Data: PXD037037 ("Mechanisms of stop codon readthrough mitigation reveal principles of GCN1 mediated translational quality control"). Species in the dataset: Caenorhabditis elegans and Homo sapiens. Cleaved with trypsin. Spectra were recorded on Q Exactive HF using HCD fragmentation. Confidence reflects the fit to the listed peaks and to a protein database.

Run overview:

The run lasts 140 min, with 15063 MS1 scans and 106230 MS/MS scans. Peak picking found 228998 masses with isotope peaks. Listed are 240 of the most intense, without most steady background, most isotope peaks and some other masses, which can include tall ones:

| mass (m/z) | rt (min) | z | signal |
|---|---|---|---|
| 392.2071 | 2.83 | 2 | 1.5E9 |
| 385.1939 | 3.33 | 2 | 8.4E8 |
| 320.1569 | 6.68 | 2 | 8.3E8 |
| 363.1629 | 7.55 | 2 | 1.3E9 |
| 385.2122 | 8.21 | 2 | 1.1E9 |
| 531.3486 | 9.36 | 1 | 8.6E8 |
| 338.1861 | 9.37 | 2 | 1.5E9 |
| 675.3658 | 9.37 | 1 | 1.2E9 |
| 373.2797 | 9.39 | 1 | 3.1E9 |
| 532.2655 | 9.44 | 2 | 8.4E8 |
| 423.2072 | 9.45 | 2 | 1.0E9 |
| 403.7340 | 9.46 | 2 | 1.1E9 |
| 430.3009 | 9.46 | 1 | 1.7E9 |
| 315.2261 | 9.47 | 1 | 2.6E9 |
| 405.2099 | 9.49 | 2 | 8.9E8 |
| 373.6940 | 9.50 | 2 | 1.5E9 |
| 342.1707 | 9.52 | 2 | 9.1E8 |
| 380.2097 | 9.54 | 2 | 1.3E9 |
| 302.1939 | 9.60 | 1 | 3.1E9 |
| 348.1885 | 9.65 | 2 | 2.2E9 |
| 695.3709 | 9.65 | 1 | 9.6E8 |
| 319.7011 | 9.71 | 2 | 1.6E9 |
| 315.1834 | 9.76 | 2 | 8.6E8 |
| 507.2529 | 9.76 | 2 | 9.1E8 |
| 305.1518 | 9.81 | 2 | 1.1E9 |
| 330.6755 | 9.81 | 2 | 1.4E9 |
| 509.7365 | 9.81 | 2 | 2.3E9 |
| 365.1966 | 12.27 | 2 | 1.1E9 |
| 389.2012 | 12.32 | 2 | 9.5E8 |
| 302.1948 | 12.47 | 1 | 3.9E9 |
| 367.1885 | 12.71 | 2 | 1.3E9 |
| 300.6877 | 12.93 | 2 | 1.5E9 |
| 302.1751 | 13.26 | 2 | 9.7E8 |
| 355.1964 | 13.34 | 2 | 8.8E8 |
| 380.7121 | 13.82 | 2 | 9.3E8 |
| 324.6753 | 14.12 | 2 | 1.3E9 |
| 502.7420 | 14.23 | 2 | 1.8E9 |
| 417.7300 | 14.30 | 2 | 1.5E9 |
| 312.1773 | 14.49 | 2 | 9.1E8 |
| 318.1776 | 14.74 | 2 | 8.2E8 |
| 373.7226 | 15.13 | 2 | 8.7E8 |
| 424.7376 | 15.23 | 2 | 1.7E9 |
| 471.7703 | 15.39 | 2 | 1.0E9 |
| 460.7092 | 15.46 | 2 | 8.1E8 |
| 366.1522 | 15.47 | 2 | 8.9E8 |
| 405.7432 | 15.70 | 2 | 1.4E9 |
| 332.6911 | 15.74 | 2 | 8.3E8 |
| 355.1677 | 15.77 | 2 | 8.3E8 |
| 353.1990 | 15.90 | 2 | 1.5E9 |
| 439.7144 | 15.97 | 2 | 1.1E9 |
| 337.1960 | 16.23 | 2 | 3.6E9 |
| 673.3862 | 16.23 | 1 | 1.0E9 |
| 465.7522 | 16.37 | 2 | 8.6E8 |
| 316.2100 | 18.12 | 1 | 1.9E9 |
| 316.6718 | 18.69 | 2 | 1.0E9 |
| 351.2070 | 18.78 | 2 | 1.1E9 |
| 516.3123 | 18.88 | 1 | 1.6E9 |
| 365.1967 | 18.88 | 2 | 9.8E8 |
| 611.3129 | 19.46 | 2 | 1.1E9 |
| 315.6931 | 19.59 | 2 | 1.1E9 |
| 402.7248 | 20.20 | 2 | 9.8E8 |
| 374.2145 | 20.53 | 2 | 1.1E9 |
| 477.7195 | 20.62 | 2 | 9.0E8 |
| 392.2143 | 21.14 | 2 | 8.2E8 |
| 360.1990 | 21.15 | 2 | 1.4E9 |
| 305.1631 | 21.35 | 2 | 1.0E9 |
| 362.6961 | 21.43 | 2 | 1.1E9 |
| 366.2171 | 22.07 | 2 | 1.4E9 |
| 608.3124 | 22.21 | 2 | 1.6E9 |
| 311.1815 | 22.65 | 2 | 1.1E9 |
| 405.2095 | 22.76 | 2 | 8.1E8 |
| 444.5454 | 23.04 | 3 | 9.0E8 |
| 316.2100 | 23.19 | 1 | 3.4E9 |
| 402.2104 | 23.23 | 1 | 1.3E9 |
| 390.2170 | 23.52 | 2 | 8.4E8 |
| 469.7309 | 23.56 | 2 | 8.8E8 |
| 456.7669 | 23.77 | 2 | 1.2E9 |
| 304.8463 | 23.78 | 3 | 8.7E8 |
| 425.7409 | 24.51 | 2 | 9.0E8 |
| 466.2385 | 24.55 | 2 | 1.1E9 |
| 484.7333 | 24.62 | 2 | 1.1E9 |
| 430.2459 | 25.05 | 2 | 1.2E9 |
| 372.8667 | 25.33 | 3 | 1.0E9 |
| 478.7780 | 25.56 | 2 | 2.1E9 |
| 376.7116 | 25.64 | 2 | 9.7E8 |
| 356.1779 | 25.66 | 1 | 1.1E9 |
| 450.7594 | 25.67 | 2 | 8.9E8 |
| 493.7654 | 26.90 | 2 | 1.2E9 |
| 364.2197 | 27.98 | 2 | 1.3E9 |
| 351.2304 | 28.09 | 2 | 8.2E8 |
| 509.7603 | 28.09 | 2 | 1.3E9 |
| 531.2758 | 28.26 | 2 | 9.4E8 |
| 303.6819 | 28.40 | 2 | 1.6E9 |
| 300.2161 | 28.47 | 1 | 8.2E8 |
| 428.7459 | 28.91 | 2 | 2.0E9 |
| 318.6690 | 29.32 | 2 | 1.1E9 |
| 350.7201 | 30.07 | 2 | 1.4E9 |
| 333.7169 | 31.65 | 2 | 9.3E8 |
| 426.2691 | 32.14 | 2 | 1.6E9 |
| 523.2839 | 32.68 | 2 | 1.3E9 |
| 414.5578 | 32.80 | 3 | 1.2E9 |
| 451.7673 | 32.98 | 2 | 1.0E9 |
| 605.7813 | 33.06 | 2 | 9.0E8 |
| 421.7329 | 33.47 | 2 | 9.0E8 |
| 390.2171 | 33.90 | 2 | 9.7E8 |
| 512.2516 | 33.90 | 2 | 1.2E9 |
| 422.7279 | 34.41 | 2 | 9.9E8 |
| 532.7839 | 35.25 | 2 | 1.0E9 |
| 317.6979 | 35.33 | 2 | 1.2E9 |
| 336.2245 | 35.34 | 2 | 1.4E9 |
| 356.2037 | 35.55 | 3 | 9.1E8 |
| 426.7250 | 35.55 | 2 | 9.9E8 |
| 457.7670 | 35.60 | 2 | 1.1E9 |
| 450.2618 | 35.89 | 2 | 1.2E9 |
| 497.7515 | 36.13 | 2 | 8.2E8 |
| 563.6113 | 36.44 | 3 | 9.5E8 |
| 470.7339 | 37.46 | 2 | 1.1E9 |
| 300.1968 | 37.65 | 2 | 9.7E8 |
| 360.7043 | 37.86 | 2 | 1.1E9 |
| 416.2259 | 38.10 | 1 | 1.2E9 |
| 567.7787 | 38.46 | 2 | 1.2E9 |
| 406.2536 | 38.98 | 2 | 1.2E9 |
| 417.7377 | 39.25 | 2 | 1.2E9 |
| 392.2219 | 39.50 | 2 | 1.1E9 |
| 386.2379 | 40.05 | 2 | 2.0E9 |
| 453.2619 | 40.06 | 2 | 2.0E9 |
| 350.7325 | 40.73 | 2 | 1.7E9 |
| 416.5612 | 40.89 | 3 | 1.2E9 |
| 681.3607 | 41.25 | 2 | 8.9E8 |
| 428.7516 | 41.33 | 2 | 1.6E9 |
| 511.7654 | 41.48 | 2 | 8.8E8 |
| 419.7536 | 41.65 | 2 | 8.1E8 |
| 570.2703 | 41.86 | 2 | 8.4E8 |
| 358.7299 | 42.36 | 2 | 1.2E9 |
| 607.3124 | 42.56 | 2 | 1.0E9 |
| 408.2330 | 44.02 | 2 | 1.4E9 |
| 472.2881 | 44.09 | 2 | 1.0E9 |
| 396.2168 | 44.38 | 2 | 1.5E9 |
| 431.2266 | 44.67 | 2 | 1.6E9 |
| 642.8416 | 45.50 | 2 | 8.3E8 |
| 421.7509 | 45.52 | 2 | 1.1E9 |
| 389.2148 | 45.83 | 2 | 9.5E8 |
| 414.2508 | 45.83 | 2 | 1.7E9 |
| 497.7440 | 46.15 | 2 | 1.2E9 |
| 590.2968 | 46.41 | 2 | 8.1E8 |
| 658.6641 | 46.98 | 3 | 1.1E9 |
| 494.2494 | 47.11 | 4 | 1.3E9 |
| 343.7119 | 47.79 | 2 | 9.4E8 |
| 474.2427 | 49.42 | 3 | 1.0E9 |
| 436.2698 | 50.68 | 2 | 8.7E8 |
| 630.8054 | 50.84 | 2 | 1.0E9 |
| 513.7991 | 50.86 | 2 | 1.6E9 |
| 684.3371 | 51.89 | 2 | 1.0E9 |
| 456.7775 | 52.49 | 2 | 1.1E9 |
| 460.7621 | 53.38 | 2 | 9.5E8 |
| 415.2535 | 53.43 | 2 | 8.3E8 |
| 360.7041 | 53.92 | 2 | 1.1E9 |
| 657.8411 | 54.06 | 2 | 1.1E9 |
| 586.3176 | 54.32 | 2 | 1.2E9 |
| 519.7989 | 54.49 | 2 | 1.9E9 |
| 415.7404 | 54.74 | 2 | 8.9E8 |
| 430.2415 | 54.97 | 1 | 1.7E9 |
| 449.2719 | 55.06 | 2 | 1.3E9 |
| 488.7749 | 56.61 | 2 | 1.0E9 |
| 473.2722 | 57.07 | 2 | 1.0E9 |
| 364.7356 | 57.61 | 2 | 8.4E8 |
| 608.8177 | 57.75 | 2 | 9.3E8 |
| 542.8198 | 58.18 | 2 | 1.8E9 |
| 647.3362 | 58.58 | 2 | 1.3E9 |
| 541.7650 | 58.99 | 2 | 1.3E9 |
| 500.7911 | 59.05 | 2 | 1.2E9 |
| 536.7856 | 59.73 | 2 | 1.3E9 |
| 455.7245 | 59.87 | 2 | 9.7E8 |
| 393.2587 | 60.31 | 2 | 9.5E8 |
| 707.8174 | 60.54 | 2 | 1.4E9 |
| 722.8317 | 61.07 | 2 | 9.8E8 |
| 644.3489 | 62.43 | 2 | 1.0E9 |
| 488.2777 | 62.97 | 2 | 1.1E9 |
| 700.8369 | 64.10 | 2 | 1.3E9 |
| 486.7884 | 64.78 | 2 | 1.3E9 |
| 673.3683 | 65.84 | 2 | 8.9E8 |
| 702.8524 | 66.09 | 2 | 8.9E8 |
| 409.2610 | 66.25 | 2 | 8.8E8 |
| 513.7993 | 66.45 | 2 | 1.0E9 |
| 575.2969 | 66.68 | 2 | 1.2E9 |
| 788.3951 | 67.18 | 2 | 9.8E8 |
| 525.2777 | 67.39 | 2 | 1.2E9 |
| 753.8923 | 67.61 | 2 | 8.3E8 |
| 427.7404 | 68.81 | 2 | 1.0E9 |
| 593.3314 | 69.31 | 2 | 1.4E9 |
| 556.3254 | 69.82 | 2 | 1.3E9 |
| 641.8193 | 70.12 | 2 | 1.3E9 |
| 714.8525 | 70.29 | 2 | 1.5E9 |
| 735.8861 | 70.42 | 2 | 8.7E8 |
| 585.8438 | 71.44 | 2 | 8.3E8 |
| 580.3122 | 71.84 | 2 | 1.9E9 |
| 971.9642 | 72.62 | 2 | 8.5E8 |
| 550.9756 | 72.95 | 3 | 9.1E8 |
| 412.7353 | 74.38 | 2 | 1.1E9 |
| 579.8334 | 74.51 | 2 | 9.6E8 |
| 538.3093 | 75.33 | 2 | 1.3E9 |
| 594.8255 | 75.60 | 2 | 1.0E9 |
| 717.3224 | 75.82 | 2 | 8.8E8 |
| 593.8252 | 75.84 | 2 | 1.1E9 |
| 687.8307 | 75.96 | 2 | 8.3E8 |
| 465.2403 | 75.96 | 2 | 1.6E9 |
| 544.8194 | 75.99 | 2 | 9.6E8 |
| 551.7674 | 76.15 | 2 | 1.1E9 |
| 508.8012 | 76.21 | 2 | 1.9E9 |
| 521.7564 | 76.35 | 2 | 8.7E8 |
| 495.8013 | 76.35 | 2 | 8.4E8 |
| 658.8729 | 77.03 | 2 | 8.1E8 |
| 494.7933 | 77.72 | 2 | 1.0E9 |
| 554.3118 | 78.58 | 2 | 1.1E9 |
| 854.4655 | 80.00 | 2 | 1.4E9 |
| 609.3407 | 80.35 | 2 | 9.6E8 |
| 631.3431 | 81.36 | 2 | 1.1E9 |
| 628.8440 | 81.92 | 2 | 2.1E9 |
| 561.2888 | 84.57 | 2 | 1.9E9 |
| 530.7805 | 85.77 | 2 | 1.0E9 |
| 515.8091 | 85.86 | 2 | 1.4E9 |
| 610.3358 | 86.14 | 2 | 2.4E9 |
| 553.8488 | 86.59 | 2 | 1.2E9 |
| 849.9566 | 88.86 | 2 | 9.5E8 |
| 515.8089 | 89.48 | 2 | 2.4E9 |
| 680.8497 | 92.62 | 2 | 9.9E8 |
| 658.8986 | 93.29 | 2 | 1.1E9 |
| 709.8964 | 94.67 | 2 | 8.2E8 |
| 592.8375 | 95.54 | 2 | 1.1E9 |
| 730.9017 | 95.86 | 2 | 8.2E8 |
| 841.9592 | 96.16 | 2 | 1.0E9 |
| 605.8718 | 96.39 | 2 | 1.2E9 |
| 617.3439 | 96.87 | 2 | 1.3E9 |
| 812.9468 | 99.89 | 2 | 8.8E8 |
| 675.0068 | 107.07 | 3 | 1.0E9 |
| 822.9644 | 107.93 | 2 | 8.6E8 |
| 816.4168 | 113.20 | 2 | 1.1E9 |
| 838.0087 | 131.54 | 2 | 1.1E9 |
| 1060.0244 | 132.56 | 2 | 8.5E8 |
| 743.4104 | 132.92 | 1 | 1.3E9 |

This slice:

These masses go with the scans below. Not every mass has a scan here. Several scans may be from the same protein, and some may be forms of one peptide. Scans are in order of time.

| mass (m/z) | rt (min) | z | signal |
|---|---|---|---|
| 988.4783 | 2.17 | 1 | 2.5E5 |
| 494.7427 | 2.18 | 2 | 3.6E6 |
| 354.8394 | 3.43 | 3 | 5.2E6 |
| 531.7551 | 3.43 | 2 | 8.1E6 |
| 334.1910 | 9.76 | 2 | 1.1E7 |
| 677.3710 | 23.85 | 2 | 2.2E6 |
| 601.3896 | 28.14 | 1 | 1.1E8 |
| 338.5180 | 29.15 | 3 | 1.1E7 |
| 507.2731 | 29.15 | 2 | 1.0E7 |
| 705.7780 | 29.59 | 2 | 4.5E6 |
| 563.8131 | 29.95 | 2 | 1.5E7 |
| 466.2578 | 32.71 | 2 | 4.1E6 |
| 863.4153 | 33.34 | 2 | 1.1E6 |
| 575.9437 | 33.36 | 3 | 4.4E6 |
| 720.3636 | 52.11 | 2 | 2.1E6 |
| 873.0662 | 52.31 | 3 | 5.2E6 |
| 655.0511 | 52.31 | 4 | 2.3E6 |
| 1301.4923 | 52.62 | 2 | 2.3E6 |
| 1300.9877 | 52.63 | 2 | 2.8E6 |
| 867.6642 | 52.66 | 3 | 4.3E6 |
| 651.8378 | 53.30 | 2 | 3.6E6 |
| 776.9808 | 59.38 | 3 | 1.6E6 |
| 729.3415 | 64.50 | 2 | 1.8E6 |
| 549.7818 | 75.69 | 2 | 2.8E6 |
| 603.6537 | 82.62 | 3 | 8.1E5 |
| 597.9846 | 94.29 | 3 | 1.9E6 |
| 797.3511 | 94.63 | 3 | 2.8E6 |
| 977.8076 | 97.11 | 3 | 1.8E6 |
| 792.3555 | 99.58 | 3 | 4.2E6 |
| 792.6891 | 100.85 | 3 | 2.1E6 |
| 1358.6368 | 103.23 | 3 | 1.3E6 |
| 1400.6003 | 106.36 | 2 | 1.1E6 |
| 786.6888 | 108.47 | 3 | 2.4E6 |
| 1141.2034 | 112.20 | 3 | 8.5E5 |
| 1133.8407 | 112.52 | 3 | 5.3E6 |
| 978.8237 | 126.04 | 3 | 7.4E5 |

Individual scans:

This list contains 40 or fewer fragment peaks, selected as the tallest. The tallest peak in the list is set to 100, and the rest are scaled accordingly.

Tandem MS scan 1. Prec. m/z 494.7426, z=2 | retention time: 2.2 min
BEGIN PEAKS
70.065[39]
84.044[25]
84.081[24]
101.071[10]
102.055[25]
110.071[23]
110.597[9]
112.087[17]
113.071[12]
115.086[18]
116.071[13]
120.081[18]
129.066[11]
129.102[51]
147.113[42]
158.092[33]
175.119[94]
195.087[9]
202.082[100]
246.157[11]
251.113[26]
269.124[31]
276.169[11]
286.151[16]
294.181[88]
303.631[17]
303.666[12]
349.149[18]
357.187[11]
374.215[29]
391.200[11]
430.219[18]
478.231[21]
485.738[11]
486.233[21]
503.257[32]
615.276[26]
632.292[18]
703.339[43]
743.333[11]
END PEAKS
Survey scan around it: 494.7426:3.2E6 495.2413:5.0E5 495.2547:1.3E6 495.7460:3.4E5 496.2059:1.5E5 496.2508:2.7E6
Fragment matches: 175.119 = y1 +R, 246.157 = y2 +A, 374.215 = y3 +Q, 503.257 = y4 +E, 632.292 = y5 +E, 703.339 = y6 +A, 430.219 = y7^2+ +R, 286.151 = b2 +ER, 357.187 = b3 +A, 486.233 = b4 +E, 615.276 = b5 +E, 743.333 = b6 +Q, 158.092 = y1-NH3, 269.124 = b2-NH3, 102.055 = a1, 485.738 = parent-H2O^2+, 84.044 = imm(E-H2O), 101.071 = imm(Q), 112.087 = imm(R-NH3)
Interpretation: ERAEEQAR - almost certain, 99%

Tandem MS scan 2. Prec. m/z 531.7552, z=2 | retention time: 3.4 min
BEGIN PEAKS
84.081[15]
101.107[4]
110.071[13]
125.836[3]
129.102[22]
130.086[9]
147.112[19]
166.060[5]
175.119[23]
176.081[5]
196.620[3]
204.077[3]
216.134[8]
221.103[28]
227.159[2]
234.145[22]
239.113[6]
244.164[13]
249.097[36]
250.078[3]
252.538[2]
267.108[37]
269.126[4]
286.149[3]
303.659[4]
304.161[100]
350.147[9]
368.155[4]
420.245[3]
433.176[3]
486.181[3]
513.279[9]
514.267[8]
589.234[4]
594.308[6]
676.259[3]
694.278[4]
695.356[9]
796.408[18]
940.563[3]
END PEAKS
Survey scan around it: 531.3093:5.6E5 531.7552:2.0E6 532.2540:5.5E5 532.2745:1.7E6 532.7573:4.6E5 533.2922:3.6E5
Fragment matches: 147.112 = y1 +K, 234.145 = y2 +S, 420.245 = y4 +SV, 594.308 = y6 +SS, 695.356 = y7 +T, 796.408 = y8 +T, 267.108 = b2 +EH, 368.155 = b3 +T, 129.102 = y1-H2O, 130.086 = y1-NH3, 216.134 = y2-H2O, 249.097 = b2-H2O, 350.147 = b3-H2O, 239.113 = a2, 84.081 = imm(K-NH3), 101.107 = imm(K), 110.071 = imm(H)
Interpretation: EHTTSSSVSK - almost certain, 99%

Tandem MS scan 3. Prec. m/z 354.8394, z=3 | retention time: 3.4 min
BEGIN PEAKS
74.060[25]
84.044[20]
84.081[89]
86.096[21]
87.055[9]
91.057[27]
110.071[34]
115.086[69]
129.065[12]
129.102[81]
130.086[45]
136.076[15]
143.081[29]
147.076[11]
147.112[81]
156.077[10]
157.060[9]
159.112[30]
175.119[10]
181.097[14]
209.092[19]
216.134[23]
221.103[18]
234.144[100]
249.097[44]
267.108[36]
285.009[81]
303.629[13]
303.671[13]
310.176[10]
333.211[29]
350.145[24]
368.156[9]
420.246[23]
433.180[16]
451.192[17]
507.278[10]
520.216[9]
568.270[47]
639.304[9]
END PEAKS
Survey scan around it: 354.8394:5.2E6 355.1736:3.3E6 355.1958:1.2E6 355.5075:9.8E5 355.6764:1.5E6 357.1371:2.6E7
The same neutral mass as scan 2, at another charge and at about the same time. Shared peaks include scan 2's b2, b3, y1, y2 and y4.
Fragment matches: 147.112 = y1 +K, 74.060 = y1^2+, 234.144 = y2 +S, 333.211 = y3 +V, 420.246 = y4 +S, 507.278 = y5 +S, 267.108 = b2 +EH, 368.156 = b3 +T, 129.102 = y1-H2O, 130.086 = y1-NH3, 216.134 = y2-H2O, 249.097 = b2-H2O, 350.145 = b3-H2O, 451.192 = b4-H2O, 84.044 = imm(E-H2O), 84.081 = imm(K-NH3), 110.071 = imm(H)
Interpretation: EHTTSSSVSK - almost certain, 99%

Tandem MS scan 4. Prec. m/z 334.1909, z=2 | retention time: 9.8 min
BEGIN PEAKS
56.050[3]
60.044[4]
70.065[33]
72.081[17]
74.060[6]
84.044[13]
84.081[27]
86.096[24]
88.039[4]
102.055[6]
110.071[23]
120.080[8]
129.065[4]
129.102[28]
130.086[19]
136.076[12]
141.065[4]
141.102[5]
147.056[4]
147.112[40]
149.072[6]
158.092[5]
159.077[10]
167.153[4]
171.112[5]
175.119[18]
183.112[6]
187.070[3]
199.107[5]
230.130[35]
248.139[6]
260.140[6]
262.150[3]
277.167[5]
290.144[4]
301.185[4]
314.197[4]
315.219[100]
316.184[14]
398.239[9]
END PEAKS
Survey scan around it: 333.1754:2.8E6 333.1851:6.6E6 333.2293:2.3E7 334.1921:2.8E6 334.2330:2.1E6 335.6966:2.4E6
Fragment matches: 147.112 = y1 +K, 301.185 = y3 +PG, 398.239 = y4 +P, 129.102 = y1-H2O, 130.086 = y1-NH3, 141.102 = a2, 70.065 = imm(P), 74.060 = imm(T), 84.081 = imm(K-NH3)
Interpretation: APTPPGK - highly likely, 95%

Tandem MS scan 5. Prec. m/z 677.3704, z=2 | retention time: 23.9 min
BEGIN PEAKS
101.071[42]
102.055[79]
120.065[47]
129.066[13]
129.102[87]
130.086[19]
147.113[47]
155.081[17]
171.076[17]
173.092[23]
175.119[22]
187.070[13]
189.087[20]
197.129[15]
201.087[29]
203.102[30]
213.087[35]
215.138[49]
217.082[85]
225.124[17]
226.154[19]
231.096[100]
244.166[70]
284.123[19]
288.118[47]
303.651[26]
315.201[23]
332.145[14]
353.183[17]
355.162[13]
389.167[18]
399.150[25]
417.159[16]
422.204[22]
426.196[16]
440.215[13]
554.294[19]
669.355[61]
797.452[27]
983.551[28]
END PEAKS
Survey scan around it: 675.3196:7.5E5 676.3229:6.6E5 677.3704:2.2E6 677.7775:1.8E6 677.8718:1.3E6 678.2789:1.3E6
Fragment matches: 147.113 = y1 +K, 244.166 = y2 +P, 315.201 = y3 +A, 669.355 = y6 +PQE, 797.452 = y7 +K, 983.551 = y9 +SV, 129.102 = y1-H2O, 130.086 = y1-NH3, 226.154 = y2-H2O, 554.294 = y5-H2O, 225.124 = b2-H2O, 353.183 = b3-H2O, 440.215 = b4-H2O, 102.055 = a1, 215.138 = a2, 355.162 = internal PQE, 426.196 = internal PQEA, 101.071 = imm(Q)
Interpretation: ELQSVKPQEAPK - almost certain, 99%

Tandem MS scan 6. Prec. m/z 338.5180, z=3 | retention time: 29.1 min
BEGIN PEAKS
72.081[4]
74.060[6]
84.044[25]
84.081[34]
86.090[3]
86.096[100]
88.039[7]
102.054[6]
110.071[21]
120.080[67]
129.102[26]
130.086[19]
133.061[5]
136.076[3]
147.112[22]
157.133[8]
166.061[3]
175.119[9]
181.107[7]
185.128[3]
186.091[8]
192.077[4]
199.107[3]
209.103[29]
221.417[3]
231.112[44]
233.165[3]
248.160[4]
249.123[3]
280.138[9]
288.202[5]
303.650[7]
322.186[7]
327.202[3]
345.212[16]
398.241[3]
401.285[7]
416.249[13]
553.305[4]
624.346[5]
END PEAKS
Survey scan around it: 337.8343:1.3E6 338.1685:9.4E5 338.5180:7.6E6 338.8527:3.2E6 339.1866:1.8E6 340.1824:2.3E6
Fragment matches: 147.112 = y1 +K, 74.060 = y1^2+, 248.160 = y2 +T, 345.212 = y3 +P, 416.249 = y4 +A, 553.305 = y5 +H, 624.346 = y6 +A, 129.102 = y1-H2O, 130.086 = y1-NH3, 327.202 = y3-H2O, 398.241 = y4-H2O, 102.054 = a1, 249.123 = a2, 157.133 = internal LA-CO, 181.107 = internal AH-CO, 185.128 = internal LA, 199.107 = internal PT, 209.103 = internal AH, 280.138 = internal AHA, 322.186 = internal LAH, 84.044 = imm(E-H2O), 84.081 = imm(K-NH3), 86.096 = imm(L/I), 110.071 = imm(H), 120.080 = imm(F)
Interpretation: EFLAHAPTK - almost certain, 99%

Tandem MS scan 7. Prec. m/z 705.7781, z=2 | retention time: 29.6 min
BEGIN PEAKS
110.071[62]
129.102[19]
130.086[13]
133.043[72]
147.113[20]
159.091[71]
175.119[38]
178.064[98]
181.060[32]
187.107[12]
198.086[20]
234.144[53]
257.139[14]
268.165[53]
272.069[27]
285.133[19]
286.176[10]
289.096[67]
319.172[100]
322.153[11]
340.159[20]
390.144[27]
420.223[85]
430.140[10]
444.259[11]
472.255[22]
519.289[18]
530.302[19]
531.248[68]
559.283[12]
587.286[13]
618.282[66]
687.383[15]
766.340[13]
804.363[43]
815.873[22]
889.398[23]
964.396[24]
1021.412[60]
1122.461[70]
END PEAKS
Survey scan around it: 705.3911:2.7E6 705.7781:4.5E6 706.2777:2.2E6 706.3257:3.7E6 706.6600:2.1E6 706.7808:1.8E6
Fragment matches: 175.119 = y1 +R, 319.172 = y3 +GS, 531.248 = y5 +PD, 618.282 = y6 +S, 804.363 = y7 +W, 964.396 = y8 +C(+57.02), 1021.412 = y9 +G, 1122.461 = y10 +T, 289.096 = b2 +C(+57.02)Q, 390.144 = b3 +T, 272.069 = b2-NH3, 430.140 = b4-NH3, 133.043 = a1, 159.091 = imm(W)
Interpretation: C(+57.02)QTGC(+57.02)WSPDGSR - almost certain, 99%

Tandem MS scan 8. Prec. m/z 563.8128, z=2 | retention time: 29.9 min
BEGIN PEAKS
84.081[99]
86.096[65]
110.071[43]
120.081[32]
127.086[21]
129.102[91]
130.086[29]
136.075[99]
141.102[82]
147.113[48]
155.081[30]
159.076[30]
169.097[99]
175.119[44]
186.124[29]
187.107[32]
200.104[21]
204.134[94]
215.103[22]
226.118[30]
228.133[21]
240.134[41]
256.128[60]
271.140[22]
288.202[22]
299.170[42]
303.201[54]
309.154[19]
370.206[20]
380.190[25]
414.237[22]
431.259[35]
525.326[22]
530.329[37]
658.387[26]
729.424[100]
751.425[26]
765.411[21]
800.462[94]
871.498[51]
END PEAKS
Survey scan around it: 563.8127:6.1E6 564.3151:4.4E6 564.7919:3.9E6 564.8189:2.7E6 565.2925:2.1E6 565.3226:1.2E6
Fragment matches: 147.113 = y1 +K, 204.134 = y2 +G, 303.201 = y3 +V, 431.259 = y4 +Q, 530.329 = y5 +V, 658.387 = y6 +Q, 729.424 = y7 +A, 800.462 = y8 +A, 871.498 = y9 +A, 159.076 = b2 +TG, 256.128 = b3 +P, 129.102 = y1-H2O, 130.086 = y1-NH3, 186.124 = y2-H2O, 187.107 = y2-NH3, 414.237 = y4-NH3, 309.154 = b4-H2O, 380.190 = b5-H2O, 228.133 = a3, 127.086 = internal GP-CO, 141.102 = internal PA-CO, 155.081 = internal GP, 169.097 = internal PA, 200.104 = internal AQ, 226.118 = internal GPA, 240.134 = internal PAA, 271.140 = internal AAQ, 299.170 = internal AQV, 370.206 = internal AAQV, 84.081 = imm(K-NH3)
Interpretation: TGPAAAQVQVGK - almost certain, 99%

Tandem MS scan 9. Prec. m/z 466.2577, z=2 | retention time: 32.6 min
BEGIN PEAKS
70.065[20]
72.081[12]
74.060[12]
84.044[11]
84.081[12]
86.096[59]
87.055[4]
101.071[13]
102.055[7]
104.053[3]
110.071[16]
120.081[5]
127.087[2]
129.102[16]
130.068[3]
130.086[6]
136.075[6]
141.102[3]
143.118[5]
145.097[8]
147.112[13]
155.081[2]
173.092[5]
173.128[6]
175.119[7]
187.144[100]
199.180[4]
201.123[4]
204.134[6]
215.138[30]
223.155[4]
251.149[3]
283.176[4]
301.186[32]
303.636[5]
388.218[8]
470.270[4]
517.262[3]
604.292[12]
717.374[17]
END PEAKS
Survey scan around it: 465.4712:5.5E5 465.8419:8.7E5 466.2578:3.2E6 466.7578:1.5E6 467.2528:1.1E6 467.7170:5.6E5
Fragment matches: 147.112 = y1 +K, 204.134 = y2 +G, 301.186 = y3 +P, 388.218 = y4 +S, 517.262 = y5 +E, 604.292 = y6 +S, 717.374 = y7 +L, 215.138 = b2 +TL, 129.102 = y1-H2O, 130.086 = y1-NH3, 283.176 = y3-H2O, 74.060 = a1, 187.144 = a2, 127.087 = internal PG-CO, 155.081 = internal PG, 173.128 = internal LS-CO, 201.123 = internal LS, 70.065 = imm(P), 84.044 = imm(E-H2O), 84.081 = imm(K-NH3), 86.096 = imm(L/I), 102.055 = imm(E)
Interpretation: TLLSESPGK - almost certain, 99%

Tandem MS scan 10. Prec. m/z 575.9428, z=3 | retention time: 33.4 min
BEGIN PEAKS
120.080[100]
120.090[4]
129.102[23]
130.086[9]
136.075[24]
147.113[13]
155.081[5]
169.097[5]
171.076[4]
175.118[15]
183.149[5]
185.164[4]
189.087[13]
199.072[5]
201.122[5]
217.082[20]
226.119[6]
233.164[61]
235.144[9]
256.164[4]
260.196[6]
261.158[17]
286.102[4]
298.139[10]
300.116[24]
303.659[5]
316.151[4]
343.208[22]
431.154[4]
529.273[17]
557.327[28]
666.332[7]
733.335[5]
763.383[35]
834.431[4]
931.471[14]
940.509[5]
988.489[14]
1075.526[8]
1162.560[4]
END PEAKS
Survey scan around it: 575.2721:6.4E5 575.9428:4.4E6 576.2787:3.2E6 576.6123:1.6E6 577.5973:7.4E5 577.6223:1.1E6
Fragment matches: 175.118 = y1 +R, 343.208 = y3 +PA, 529.273 = y5 +GE, 666.332 = y6 +H, 763.383 = y7 +P, 931.471 = y9 +PA, 988.489 = y10 +G, 1075.526 = y11 +S, 1162.560 = y12 +S, 733.335 = y15^2+ +SES, 261.158 = b2 +FL, 233.164 = a2, 155.081 = internal GP, 169.097 = internal PA, 189.087 = internal SE-CO, 199.072 = internal SE-H2O, 201.122 = internal LS, 217.082 = internal SE, 226.119 = internal GPA, 298.139 = internal EPA, 120.080 = imm(F)
Interpretation: FLSESSSGPAPHGEPAR - almost certain, 99%

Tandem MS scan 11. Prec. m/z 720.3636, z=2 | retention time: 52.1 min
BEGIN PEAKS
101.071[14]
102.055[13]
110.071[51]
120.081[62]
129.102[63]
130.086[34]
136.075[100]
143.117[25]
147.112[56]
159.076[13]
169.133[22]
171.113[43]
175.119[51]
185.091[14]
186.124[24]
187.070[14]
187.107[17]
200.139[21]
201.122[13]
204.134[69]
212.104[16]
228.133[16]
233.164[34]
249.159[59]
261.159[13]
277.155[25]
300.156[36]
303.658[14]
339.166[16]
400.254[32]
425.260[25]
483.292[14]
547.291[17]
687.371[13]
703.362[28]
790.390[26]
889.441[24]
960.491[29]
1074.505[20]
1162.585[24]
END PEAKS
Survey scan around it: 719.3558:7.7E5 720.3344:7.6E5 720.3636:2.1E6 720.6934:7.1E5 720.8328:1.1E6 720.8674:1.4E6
Fragment matches: 147.112 = y1 +K, 204.134 = y2 +G, 400.254 = y4 +PV, 547.291 = y5 +M(+15.99), 171.113 = b2 +IG, 300.156 = b3 +E, 129.102 = y1-H2O, 130.086 = y1-NH3, 186.124 = y2-H2O, 187.107 = y2-NH3, 483.292 = y5-CH4SO, 143.117 = a2, 102.055 = imm(E), 110.071 = imm(H)
Interpretation: IGELDDHLM(+15.99)PVGK - almost certain, 99%

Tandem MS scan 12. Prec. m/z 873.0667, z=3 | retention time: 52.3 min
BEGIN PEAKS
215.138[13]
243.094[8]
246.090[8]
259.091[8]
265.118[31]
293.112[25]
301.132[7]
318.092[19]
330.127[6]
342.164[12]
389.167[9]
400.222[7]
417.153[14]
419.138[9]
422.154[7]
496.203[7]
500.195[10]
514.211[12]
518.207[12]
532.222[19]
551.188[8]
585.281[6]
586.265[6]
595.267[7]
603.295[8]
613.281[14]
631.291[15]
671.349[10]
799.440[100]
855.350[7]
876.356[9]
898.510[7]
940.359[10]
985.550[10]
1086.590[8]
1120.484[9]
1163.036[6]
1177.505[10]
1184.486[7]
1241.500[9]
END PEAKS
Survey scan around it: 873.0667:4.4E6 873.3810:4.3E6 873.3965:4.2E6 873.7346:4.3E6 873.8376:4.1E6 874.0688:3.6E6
Fragment matches: 799.440 = y8, 400.222 = y8^2+, 898.510 = y9 +V, 985.550 = y10 +S, 1086.590 = y11 +T, 1163.036 = y21^2+, 293.112 = b2 +YE, 422.154 = b3 +E, 551.188 = b4 +E, 265.118 = a2, 259.091 = internal EE
Interpretation: YEEELDLHDEEETSVPGRPGSTK - highly likely, 90%

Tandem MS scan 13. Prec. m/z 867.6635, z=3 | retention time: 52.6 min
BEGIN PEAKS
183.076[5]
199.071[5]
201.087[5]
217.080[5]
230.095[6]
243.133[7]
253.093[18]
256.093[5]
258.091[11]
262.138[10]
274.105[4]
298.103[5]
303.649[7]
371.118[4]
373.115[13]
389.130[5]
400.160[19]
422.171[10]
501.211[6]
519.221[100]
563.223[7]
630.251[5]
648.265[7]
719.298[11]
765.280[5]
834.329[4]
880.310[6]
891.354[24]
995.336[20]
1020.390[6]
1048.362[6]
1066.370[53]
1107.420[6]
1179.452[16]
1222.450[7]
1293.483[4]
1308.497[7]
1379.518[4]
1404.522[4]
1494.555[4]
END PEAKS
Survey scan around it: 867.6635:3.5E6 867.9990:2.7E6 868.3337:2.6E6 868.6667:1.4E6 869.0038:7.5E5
Fragment matches: 262.138 = y2 +DK, 422.171 = y3 +C(+57.02), 519.221 = y4 +P, 648.265 = y5 +E, 719.298 = y6 +A, 834.329 = y7 +D, 891.354 = y8 +G, 1020.390 = y9 +E, 1107.420 = y10 +S, 1222.450 = y11 +D, 1293.483 = y12 +A, 253.093 = b2 +DH, 400.160 = b3 +F, 563.223 = b4 +Y, 765.280 = b6 +SD, 880.310 = b7 +D, 995.336 = b8 +D, 1066.370 = b9 +A, 1179.452 = b10 +I, 1308.497 = b11 +E, 1379.518 = b12 +A, 1494.555 = b13 +D, 501.211 = y4-H2O, 630.251 = y5-H2O, 1404.522 = y13-H2O, 1048.362 = b9-H2O, 183.076 = internal EA-H2O, 199.071 = internal SE-H2O, 201.087 = internal EA, 217.080 = internal SE, 230.095 = internal PC(+57.02)-CO, 243.133 = internal IE, 258.091 = internal PC(+57.02), 373.115 = internal PC(+57.02)D, 389.130 = internal DSEG
Interpretation: DHFYSDDDAIEADSEGDAEPC(+57.02)DK - almost certain, 99%

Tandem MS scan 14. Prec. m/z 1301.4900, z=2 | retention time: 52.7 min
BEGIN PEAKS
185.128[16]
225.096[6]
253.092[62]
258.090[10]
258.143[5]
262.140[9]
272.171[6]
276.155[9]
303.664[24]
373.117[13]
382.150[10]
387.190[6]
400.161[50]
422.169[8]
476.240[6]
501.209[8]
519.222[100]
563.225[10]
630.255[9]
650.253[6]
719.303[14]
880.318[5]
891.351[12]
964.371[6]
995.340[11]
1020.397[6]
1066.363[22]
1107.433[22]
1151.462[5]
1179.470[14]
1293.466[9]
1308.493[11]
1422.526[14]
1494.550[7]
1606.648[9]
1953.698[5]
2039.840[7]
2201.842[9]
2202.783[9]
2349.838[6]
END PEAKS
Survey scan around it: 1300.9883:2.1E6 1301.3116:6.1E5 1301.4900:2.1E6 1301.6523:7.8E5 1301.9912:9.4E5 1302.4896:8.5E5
Fragment matches: 262.140 = y2 +DK, 422.169 = y3 +C(+57.02), 519.222 = y4 +P, 719.303 = y6 +AE, 891.351 = y8 +GD, 1020.397 = y9 +E, 1107.433 = y10 +S, 1293.466 = y12 +AD, 1422.526 = y13 +E, 1606.648 = y15 +AI, 2201.842 = y20, 253.092 = b2 +DH, 400.161 = b3 +F, 563.225 = b4 +Y, 650.253 = b5 +S, 880.318 = b7 +DD, 995.340 = b8 +D, 1066.363 = b9 +A, 1179.470 = b10 +I, 1308.493 = b11 +E, 1494.550 = b13 +AD, 1953.698 = b18, 501.209 = y4-H2O, 630.255 = y5-H2O, 382.150 = b3-H2O, 225.096 = a2, 1151.462 = a10, 185.128 = internal AI, 258.090 = internal PC(+57.02), 373.117 = internal PC(+57.02)D
Interpretation: DHFYSDDDAIEADSEGDAEPC(+57.02)DK at M+1 - almost certain, 99%

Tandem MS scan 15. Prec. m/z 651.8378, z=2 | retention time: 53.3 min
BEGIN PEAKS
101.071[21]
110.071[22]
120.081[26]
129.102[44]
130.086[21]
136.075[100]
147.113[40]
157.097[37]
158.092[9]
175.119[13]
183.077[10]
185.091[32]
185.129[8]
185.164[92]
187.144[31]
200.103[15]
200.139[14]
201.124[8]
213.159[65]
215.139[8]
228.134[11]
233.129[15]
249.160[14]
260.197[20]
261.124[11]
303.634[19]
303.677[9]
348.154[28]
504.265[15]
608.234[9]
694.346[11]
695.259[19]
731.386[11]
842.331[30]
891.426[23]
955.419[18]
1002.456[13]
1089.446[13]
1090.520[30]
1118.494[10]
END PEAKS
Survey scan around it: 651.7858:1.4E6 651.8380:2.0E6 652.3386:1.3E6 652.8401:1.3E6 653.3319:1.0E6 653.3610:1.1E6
Fragment matches: 147.113 = y1 +K, 260.197 = y2 +L, 504.265 = y4 +DE, 731.386 = y6 +NI, 891.426 = y7 +C(+57.02), 1090.520 = y9 +AQ, 213.159 = b2 +VL, 129.102 = y1-H2O, 130.086 = y1-NH3, 1002.456 = y8-NH3, 185.164 = a2, 101.071 = imm(Q)
Interpretation: VLAQC(+57.02)NIDELK - almost certain, 99%

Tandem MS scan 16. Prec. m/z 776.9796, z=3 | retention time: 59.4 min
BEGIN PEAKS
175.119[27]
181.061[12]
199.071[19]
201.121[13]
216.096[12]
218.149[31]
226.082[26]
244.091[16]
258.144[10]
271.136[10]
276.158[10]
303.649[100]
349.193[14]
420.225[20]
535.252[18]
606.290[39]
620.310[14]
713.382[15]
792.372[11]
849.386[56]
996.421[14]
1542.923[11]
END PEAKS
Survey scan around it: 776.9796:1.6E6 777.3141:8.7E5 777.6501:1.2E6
Fragment matches: 218.149 = y2 +AK, 349.193 = y3 +M, 420.225 = y4 +A, 535.252 = y5 +D, 606.290 = y6 +A, 303.649 = y6^2+, 792.372 = y7 +W, 849.386 = y8 +G, 996.421 = y9 +M(+15.99), 244.091 = b2 +EN, 201.121 = y2-NH3, 226.082 = b2-H2O, 216.096 = a2, 258.144 = internal VGT
Interpretation: ENENDGESSVGTNM(+15.99)GWADAMAK - highly likely, 90%

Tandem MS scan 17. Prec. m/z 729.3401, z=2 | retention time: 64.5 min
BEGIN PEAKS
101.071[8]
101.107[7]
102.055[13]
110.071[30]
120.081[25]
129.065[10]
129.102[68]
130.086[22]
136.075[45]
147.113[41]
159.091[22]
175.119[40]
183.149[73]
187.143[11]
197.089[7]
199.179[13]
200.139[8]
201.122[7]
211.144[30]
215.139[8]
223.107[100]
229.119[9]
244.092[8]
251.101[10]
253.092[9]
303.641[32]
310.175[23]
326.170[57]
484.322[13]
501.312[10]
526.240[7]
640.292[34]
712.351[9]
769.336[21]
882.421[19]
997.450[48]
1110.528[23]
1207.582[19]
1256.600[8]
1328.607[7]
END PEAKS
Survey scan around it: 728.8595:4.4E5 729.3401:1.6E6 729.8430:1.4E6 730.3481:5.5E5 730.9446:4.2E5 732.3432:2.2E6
Fragment matches: 147.113 = y1 +K, 310.175 = y2 +Y, 640.292 = y6, 769.336 = y7 +E, 882.421 = y8 +L, 997.450 = y9 +D, 1110.528 = y10 +L, 1207.582 = y11 +P, 251.101 = b2 +SY, 129.102 = y1-H2O, 130.086 = y1-NH3, 223.107 = a2, 183.149 = internal PL-CO, 201.122 = internal LD-CO, 211.144 = internal PL, 229.119 = internal LD, 244.092 = internal EGG, 326.170 = internal PLD, 101.107 = imm(K), 102.055 = imm(E), 136.075 = imm(Y)
Interpretation: SYPLDLEGGSEYK - almost certain, 99%

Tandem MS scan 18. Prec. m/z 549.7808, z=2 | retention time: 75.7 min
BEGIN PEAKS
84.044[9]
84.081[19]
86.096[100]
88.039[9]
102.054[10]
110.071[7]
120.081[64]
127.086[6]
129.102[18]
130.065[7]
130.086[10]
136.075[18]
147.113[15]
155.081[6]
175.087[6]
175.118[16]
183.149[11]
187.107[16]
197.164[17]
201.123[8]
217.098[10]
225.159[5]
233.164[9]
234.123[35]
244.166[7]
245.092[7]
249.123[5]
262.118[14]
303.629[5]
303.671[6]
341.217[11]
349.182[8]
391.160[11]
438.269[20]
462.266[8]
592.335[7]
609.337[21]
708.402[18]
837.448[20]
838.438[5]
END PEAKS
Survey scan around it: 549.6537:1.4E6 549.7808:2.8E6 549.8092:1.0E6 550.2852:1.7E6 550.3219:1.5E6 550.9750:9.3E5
Fragment matches: 175.118 = y1 +R, 349.182 = y3 +SS, 462.266 = y4 +L, 609.337 = y5 +F, 708.402 = y6 +V, 837.448 = y7 +E, 262.118 = b2 +NF, 391.160 = b3 +E, 245.092 = b2-NH3, 234.123 = a2, 201.123 = internal LS, 84.044 = imm(E-H2O), 86.096 = imm(L/I), 102.054 = imm(E), 120.081 = imm(F)
Interpretation: NFEVFLSSR - almost certain, 99%

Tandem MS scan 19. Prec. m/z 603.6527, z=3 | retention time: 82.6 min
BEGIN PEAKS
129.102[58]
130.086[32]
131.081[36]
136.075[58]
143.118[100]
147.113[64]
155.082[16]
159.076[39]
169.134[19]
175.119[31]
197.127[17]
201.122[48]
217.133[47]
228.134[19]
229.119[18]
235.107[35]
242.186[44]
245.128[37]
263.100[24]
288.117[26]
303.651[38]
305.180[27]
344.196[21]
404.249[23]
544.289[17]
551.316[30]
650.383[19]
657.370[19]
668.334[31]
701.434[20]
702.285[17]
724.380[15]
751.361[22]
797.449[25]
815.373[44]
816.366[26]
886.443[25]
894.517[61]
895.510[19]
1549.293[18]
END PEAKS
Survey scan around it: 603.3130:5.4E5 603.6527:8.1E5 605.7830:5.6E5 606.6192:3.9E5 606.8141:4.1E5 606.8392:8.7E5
Fragment matches: 147.113 = y1 +K, 305.180 = y3 +GT, 404.249 = y4 +V, 551.316 = y5 +F, 650.383 = y6 +V, 797.449 = y7 +F, 894.517 = y8 +P, 668.334 = b6, 815.373 = b7 +M(+15.99), 129.102 = y1-H2O, 130.086 = y1-NH3, 175.119 = b3-H2O^2+, 344.196 = internal VPF, 702.285 = internal PREDGM(+15.99)
Interpretation: LPREDGM(+15.99)VPFVFVGTK at M+1 - almost certain, 99%

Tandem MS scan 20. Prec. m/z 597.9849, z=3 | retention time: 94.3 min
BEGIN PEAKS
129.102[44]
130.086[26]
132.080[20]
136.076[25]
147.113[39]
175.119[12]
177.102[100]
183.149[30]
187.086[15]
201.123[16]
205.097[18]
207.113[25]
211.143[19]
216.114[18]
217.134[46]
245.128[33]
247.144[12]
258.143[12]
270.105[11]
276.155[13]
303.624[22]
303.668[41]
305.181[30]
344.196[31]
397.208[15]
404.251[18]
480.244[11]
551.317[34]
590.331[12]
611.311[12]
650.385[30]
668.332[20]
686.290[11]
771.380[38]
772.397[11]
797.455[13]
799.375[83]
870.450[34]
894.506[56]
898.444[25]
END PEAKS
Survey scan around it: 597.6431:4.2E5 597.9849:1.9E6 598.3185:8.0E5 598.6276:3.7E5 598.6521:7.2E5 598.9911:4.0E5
Fragment matches: 147.113 = y1 +K, 305.181 = y3 +GT, 404.251 = y4 +V, 551.317 = y5 +F, 650.385 = y6 +V, 797.455 = y7 +F, 894.506 = y8 +P, 211.143 = b2 +LP, 611.311 = b5 +RED, 668.332 = b6 +G, 799.375 = b7 +M, 898.444 = b8 +V, 129.102 = y1-H2O, 130.086 = y1-NH3, 175.119 = b3-H2O^2+, 183.149 = a2, 771.380 = a7, 870.450 = a8, 217.134 = internal PF-CO, 245.128 = internal PF, 247.144 = internal FV, 258.143 = internal VGT, 344.196 = internal VPF, 590.331 = internal PFVFV, 686.290 = internal PREDGM
Interpretation: LPREDGMVPFVFVGTK - almost certain, 99%

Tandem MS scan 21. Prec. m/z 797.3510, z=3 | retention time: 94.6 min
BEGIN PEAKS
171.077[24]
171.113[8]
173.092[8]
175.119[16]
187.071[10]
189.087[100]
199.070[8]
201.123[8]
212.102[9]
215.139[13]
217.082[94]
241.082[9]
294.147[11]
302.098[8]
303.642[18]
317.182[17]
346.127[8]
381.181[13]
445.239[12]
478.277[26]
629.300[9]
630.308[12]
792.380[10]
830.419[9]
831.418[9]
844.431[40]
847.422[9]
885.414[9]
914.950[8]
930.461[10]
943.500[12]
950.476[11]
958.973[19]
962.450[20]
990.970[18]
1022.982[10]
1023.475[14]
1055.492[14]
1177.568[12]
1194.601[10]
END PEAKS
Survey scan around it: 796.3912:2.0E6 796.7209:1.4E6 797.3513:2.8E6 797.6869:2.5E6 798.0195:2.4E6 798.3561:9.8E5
Fragment matches: 294.147 = y2 +M(+15.99)K, 381.181 = y3 +S, 1022.982 = y18^2+, 217.082 = b2 +SE, 346.127 = b3 +E, 317.182 = y3-CH4SO, 445.239 = y5-CH4SO, 990.970 = y18-CH4SO^2+, 199.070 = b2-H2O, 189.087 = a2, 212.102 = internal GPG, 1023.475 = y18^2+ isotope
Interpretation: SEEGPGWTILRDDFM(+15.99)MGASM(+15.99)K - less likely, 30% / SEEGPGWTILRDDFMM(+15.99)GASM(+15.99)K - less likely, 30%
Localization is not certain.

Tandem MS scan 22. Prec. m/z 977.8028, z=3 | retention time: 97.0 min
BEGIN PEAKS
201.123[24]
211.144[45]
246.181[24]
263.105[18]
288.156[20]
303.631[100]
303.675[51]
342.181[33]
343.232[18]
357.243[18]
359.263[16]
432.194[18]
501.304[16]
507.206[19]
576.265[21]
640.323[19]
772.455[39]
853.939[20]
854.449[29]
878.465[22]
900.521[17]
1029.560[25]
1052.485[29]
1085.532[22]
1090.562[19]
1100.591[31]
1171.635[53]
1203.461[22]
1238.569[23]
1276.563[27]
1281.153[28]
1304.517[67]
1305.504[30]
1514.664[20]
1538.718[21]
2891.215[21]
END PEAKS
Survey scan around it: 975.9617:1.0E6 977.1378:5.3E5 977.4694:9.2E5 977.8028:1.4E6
Fragment matches: 246.181 = y2 +VK, 359.263 = y3 +I, 772.455 = y7, 900.521 = y8 +Q, 1029.560 = y9 +E, 1100.591 = y10 +A, 1171.635 = y11 +A, 1203.461 = b10, 1304.517 = b11 +T, 1514.664 = b13 +PL
Interpretation: DVDERNEC(+57.02)GQTPLMIAAEQGNLEIVK at M+2 - highly likely, 90%

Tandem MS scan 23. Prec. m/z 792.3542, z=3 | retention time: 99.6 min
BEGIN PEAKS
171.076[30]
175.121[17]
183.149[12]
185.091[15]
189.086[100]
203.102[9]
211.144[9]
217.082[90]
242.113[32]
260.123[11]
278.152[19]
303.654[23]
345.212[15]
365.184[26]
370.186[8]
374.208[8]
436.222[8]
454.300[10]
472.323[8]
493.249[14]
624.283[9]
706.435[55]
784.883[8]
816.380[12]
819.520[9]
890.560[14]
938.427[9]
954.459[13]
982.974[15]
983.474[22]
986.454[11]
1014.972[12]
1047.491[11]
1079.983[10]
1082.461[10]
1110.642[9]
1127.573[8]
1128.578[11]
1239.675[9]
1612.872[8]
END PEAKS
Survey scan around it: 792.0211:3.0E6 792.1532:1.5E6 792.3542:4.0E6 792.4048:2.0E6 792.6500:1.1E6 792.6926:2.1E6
Fragment matches: 278.152 = y2 +MK, 365.184 = y3 +S, 436.222 = y4 +A, 493.249 = y5 +G, 624.283 = y6 +M, 816.380 = y14^2+, 986.454 = y17^2+ +PGW, 1014.972 = y18^2+ +G, 217.082 = b2 +SE, 954.459 = y17-CH4SO^2+, 982.974 = y18-CH4SO^2+, 189.086 = a2, 983.474 = y18-CH4SO^2+ isotope
Interpretation: SEEGPGWTILRDDFM(+15.99)MGASMK at M+1 - highly likely, 85%

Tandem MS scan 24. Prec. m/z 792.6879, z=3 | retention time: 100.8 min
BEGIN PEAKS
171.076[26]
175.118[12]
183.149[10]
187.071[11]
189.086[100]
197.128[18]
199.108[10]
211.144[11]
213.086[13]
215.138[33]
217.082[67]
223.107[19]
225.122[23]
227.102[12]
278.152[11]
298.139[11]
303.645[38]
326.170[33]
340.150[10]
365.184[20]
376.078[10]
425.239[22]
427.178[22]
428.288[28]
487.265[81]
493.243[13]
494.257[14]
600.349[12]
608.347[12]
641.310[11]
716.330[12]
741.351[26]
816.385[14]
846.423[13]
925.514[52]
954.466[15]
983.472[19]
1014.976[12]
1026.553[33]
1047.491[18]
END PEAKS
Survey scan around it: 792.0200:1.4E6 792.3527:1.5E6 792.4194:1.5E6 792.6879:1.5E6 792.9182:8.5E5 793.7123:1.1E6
Fragment matches: 278.152 = y2 +MK, 365.184 = y3 +S, 493.243 = y5 +GA, 816.385 = y14^2+, 1014.976 = y18^2+, 217.082 = b2 +SE, 303.645 = y6-H2O^2+, 189.086 = a2
Interpretation: SEEGPGWTILRDDFM(+15.99)MGASMK at M+2 - about even, 45% / SEEGPGWTILRDDFMM(+15.99)GASMK at M+2 - about even, 40%
Localization is not certain.

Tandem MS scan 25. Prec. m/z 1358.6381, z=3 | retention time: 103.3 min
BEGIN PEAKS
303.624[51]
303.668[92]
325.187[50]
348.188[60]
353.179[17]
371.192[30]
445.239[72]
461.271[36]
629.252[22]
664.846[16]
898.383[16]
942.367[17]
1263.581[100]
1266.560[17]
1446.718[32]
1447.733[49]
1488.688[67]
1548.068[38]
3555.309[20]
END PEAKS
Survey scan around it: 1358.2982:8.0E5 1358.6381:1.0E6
Fragment matches: 348.188 = y3 +SNK, 461.271 = y4 +L, 1263.581 = y11, 1488.688 = y13 +PQ, 371.192 = b3 +QEI, 353.179 = b3-H2O, 325.187 = internal PVQ
Interpretation: QEIPVQPTTSYSIQNLYSYENQPQPSDEC(+57.02)TLLSNK at M+2 - less likely, 30% / QEIPVQPTTSYSIQN(+0.98)LYSYENQPQPSDEC(+57.02)TLLSNK at M+1 - less likely, 10% / QEIPVQPTTSYSIQNLYSYEN(+0.98)QPQPSDEC(+57.02)TLLSNK at M+1 - less likely, 10%
The 1 Da shift has two readings: isotope or deamidation.

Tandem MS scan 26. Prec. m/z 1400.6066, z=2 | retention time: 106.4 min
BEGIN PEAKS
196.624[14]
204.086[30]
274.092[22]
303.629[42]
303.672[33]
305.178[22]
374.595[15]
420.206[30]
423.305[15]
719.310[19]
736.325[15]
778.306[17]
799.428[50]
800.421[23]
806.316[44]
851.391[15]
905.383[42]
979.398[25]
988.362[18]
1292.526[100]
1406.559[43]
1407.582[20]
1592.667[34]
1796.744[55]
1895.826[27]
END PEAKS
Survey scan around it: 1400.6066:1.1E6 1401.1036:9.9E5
Fragment matches: 305.178 = y3 +TGK, 420.206 = y4 +D, 736.325 = y7 +C(+57.02)GV, 979.398 = y9 +EN, 1292.526 = y12 +PSE, 1406.559 = y13 +N, 1592.667 = y14 +W, 1796.744 = y16 +GF, 1895.826 = y17 +V, 806.316 = b7, 905.383 = b8 +V, 719.310 = y7-NH3
Interpretation: AVEEDDFVVGFWNPSEENC(+57.02)GVDTGK - highly likely, 90%

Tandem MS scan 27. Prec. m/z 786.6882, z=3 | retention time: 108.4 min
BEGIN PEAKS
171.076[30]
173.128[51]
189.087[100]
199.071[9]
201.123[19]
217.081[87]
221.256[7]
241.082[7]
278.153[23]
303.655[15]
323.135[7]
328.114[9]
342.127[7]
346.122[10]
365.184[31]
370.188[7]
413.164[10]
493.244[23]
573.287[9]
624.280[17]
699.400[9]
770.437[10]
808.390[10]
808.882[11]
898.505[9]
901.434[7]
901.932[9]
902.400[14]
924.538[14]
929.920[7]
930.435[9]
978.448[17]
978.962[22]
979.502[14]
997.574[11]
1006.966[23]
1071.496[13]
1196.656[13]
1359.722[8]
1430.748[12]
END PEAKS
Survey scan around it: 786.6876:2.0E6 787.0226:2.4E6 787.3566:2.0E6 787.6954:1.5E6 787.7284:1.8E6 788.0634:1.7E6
Fragment matches: 278.153 = y2 +MK, 365.184 = y3 +S, 493.244 = y5 +GA, 624.280 = y6 +M, 902.400 = y8 +FM, 808.390 = y14^2+, 901.434 = y15^2+ +W, 929.920 = y16^2+ +G, 978.448 = y17^2+ +P, 1006.966 = y18^2+ +G, 1071.496 = y19^2+ +E, 217.081 = b2 +SE, 346.122 = b3 +E, 199.071 = b2-H2O, 328.114 = b3-H2O, 189.087 = a2, 413.164 = internal EEGP, 901.932 = y15^2+ isotope
Interpretation: SEEGPGWTILRDDFMMGASMK - almost certain, 99%

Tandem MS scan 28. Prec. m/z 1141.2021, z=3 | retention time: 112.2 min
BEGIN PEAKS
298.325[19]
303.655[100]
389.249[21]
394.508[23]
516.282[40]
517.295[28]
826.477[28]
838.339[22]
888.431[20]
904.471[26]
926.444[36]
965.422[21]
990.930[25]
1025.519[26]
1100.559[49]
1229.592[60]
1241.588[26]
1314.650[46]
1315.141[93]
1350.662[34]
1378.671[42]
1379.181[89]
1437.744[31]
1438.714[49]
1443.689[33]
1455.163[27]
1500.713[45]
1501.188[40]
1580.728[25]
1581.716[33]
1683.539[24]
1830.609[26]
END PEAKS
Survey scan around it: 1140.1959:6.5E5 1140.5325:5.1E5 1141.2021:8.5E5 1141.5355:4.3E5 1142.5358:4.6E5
Fragment matches: 389.249 = y3 +TIR, 1437.744 = y12, 904.471 = y15^2+ +RVD, 1229.592 = y21^2+, 1314.650 = y23^2+ +GI, 1378.671 = y25^2+ +GA, 1500.713 = y27^2+ +DE, 1580.728 = y28^2+ +C(+57.02), 1315.141 = y23^2+ isotope, 1379.181 = y25^2+ isotope
Interpretation: FLC(+57.02)DEGAGISGDYIDRVDEPLSC(+57.02)SYVLTIR at M+1 - less likely, 35%

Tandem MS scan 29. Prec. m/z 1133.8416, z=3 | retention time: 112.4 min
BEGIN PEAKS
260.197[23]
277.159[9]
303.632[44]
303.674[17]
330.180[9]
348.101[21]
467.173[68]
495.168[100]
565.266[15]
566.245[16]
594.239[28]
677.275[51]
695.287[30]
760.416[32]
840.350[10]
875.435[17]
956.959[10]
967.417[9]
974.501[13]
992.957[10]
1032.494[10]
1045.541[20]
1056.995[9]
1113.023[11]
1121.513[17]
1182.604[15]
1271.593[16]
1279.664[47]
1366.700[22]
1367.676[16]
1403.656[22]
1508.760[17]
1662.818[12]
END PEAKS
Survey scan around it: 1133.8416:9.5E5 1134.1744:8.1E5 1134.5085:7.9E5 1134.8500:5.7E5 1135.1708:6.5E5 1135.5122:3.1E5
Fragment matches: 260.197 = y2 +LK, 760.416 = y7, 875.435 = y8 +D, 974.501 = y9 +V, 1045.541 = y10 +A, 1182.604 = y11 +H, 1279.664 = y12 +P, 1366.700 = y13 +S, 1508.760 = y15 +AA, 956.959 = y19^2+, 1056.995 = y21^2+ +EA, 1121.513 = y22^2+ +E, 1271.593 = y25^2+ +SNV, 1403.656 = y27^2+ +TY, 348.101 = b3 +C(+39.99)FG, 495.168 = b4 +F, 594.239 = b5 +V, 695.287 = b6 +T, 1113.023 = y22-NH3^2+, 677.275 = b6-H2O, 840.350 = b7-H2O, 467.173 = a4, 566.245 = a5
Interpretation: C(+39.99)FGFVTYSNVEEADAAM(+15.99)AASPHAVDGNTVELK - more likely than not, 70%

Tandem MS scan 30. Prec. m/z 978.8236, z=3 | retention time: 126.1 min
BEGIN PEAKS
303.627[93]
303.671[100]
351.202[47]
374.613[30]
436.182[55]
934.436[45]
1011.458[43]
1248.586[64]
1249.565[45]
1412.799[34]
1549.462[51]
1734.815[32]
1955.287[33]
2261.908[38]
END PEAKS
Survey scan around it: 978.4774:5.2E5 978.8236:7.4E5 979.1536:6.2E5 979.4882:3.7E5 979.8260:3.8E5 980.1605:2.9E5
Fragment matches: 436.182 = y3 +C(+57.02)EK, 934.436 = y8, 1248.586 = y11 +NSL, 1011.458 = b11, 351.202 = internal PGPV
Interpretation: DQNNGLGSGPAPGPVVLLNSLNVDAVC(+57.02)EK - about even, 60%

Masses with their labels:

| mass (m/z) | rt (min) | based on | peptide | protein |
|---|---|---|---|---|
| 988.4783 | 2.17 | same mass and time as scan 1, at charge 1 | ERAEEQAR | CWC15 |
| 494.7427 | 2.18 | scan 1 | ERAEEQAR | CWC15 |
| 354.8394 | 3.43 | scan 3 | EHTTSSSVSK | CWC15 |
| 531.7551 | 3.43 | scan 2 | EHTTSSSVSK | CWC15 |
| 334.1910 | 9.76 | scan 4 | APTPPGK | TCOF1 (or a close relative) |
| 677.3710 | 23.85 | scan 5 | ELQSVKPQEAPK | GPKOW |
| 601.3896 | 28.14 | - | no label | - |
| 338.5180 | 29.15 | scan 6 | EFLAHAPTK | RP9 |
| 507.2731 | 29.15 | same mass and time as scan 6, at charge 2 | EFLAHAPTK | RP9 |
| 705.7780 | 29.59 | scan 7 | C(+57.02)QTGC(+57.02)WSPDGSR | AAAS |
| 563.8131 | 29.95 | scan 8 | TGPAAAQVQVGK | TCOF1 |
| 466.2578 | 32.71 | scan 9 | TLLSESPGK | DICER1 |
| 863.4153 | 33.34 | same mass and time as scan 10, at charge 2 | FLSESSSGPAPHGEPAR | KIDINS220 |
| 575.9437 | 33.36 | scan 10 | FLSESSSGPAPHGEPAR | KIDINS220 |
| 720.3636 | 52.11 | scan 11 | IGELDDHLM(+15.99)PVGK | DICER1 |
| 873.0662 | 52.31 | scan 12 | YEEELDLHDEEETSVPGRPGSTK | DICER1 |
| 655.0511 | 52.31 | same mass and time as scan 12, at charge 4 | YEEELDLHDEEETSVPGRPGSTK | DICER1 |
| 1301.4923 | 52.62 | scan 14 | DHFYSDDDAIEADSEGDAEPC(+57.02)DK at M+1 | RRP15 |
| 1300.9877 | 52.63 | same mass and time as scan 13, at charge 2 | DHFYSDDDAIEADSEGDAEPC(+57.02)DK | RRP15 |
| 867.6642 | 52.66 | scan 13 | DHFYSDDDAIEADSEGDAEPC(+57.02)DK | RRP15 |
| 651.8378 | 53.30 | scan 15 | VLAQC(+57.02)NIDELK | KIDINS220 |
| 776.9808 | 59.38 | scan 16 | ENENDGESSVGTNM(+15.99)GWADAMAK | RRP15 |
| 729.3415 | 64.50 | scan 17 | SYPLDLEGGSEYK | FTSJ1 |
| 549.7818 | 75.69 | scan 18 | NFEVFLSSR | KIDINS220 |
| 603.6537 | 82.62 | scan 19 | LPREDGM(+15.99)VPFVFVGTK at M+1 | FXR1 |
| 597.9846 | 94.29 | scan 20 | LPREDGMVPFVFVGTK | FXR1 |
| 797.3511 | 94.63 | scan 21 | SEEGPGWTILRDDFM(+15.99)MGASM(+15.99)K (only a guess) | RRP15, if the peptide is right |
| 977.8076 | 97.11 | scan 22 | DVDERNEC(+57.02)GQTPLMIAAEQGNLEIVK at M+2 | KIDINS220 |
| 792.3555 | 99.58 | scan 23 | SEEGPGWTILRDDFM(+15.99)MGASMK at M+1 | RRP15 |
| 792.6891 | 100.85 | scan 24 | SEEGPGWTILRDDFM(+15.99)MGASMK at M+2 (site uncertain) | RRP15 |
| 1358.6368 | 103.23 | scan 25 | QEIPVQPTTSYSIQNLYSYENQPQPSDEC(+57.02)TLLSNK at M+2 (only a guess) | DICER1, if the peptide is right |
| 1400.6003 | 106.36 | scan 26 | AVEEDDFVVGFWNPSEENC(+57.02)GVDTGK | DICER1 |
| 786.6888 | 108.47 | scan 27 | SEEGPGWTILRDDFMMGASMK | RRP15 |
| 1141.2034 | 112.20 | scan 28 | FLC(+57.02)DEGAGISGDYIDRVDEPLSC(+57.02)SYVLTIR at M+1 (only a guess) | OS9, if the peptide is right |
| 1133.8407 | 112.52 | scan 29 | C(+39.99)FGFVTYSNVEEADAAM(+15.99)AASPHAVDGNTVELK (uncertain) | HNRNPA0, if the peptide is right |
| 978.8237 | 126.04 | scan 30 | DQNNGLGSGPAPGPVVLLNSLNVDAVC(+57.02)EK (uncertain) | a variant or close relative of KIDINS220, if the peptide is right |

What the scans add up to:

- Scans 1, 2 and 3: 2 peptides of Spliceosome-associated protein CWC15 homolog (CWC15, Q9P013, Homo sapiens). These scans cover residues 82-91 and 139-146 of its 229 residues.
- Scans 4 and 8: 2 peptides of Treacle protein (TCOF1, Q13428, Homo sapiens). These scans cover residues 459-470 and 912-918 of its 1488 residues. 1 of the peptides could also come from a close relative.
- Scans 9, 11, 12 and 26: 4 peptides of Endoribonuclease Dicer (DICER1, Q9UPY3, Homo sapiens). These scans cover residues 705-717, 722-744, 1155-1163 and 1517-1541 of its 1922 residues. Scan 25 may belong here too.
- Scans 10, 15, 18 and 22: 4 peptides of Kinase D-interacting substrate of 220 kDa (KIDINS220, Q9ULH0, Homo sapiens). These scans cover residues 30-55, 1027-1035, 1246-1256 and 1290-1306 of its 1771 residues. Scan 30 may belong here too.
- Scans 13, 14, 16, 23, 24 and 27: 3 peptides of RRP15-like protein (RRP15, Q9Y3B9, Homo sapiens). These scans cover residues 54-98 and 240-260 of its 282 residues. Scan 21 may belong here too.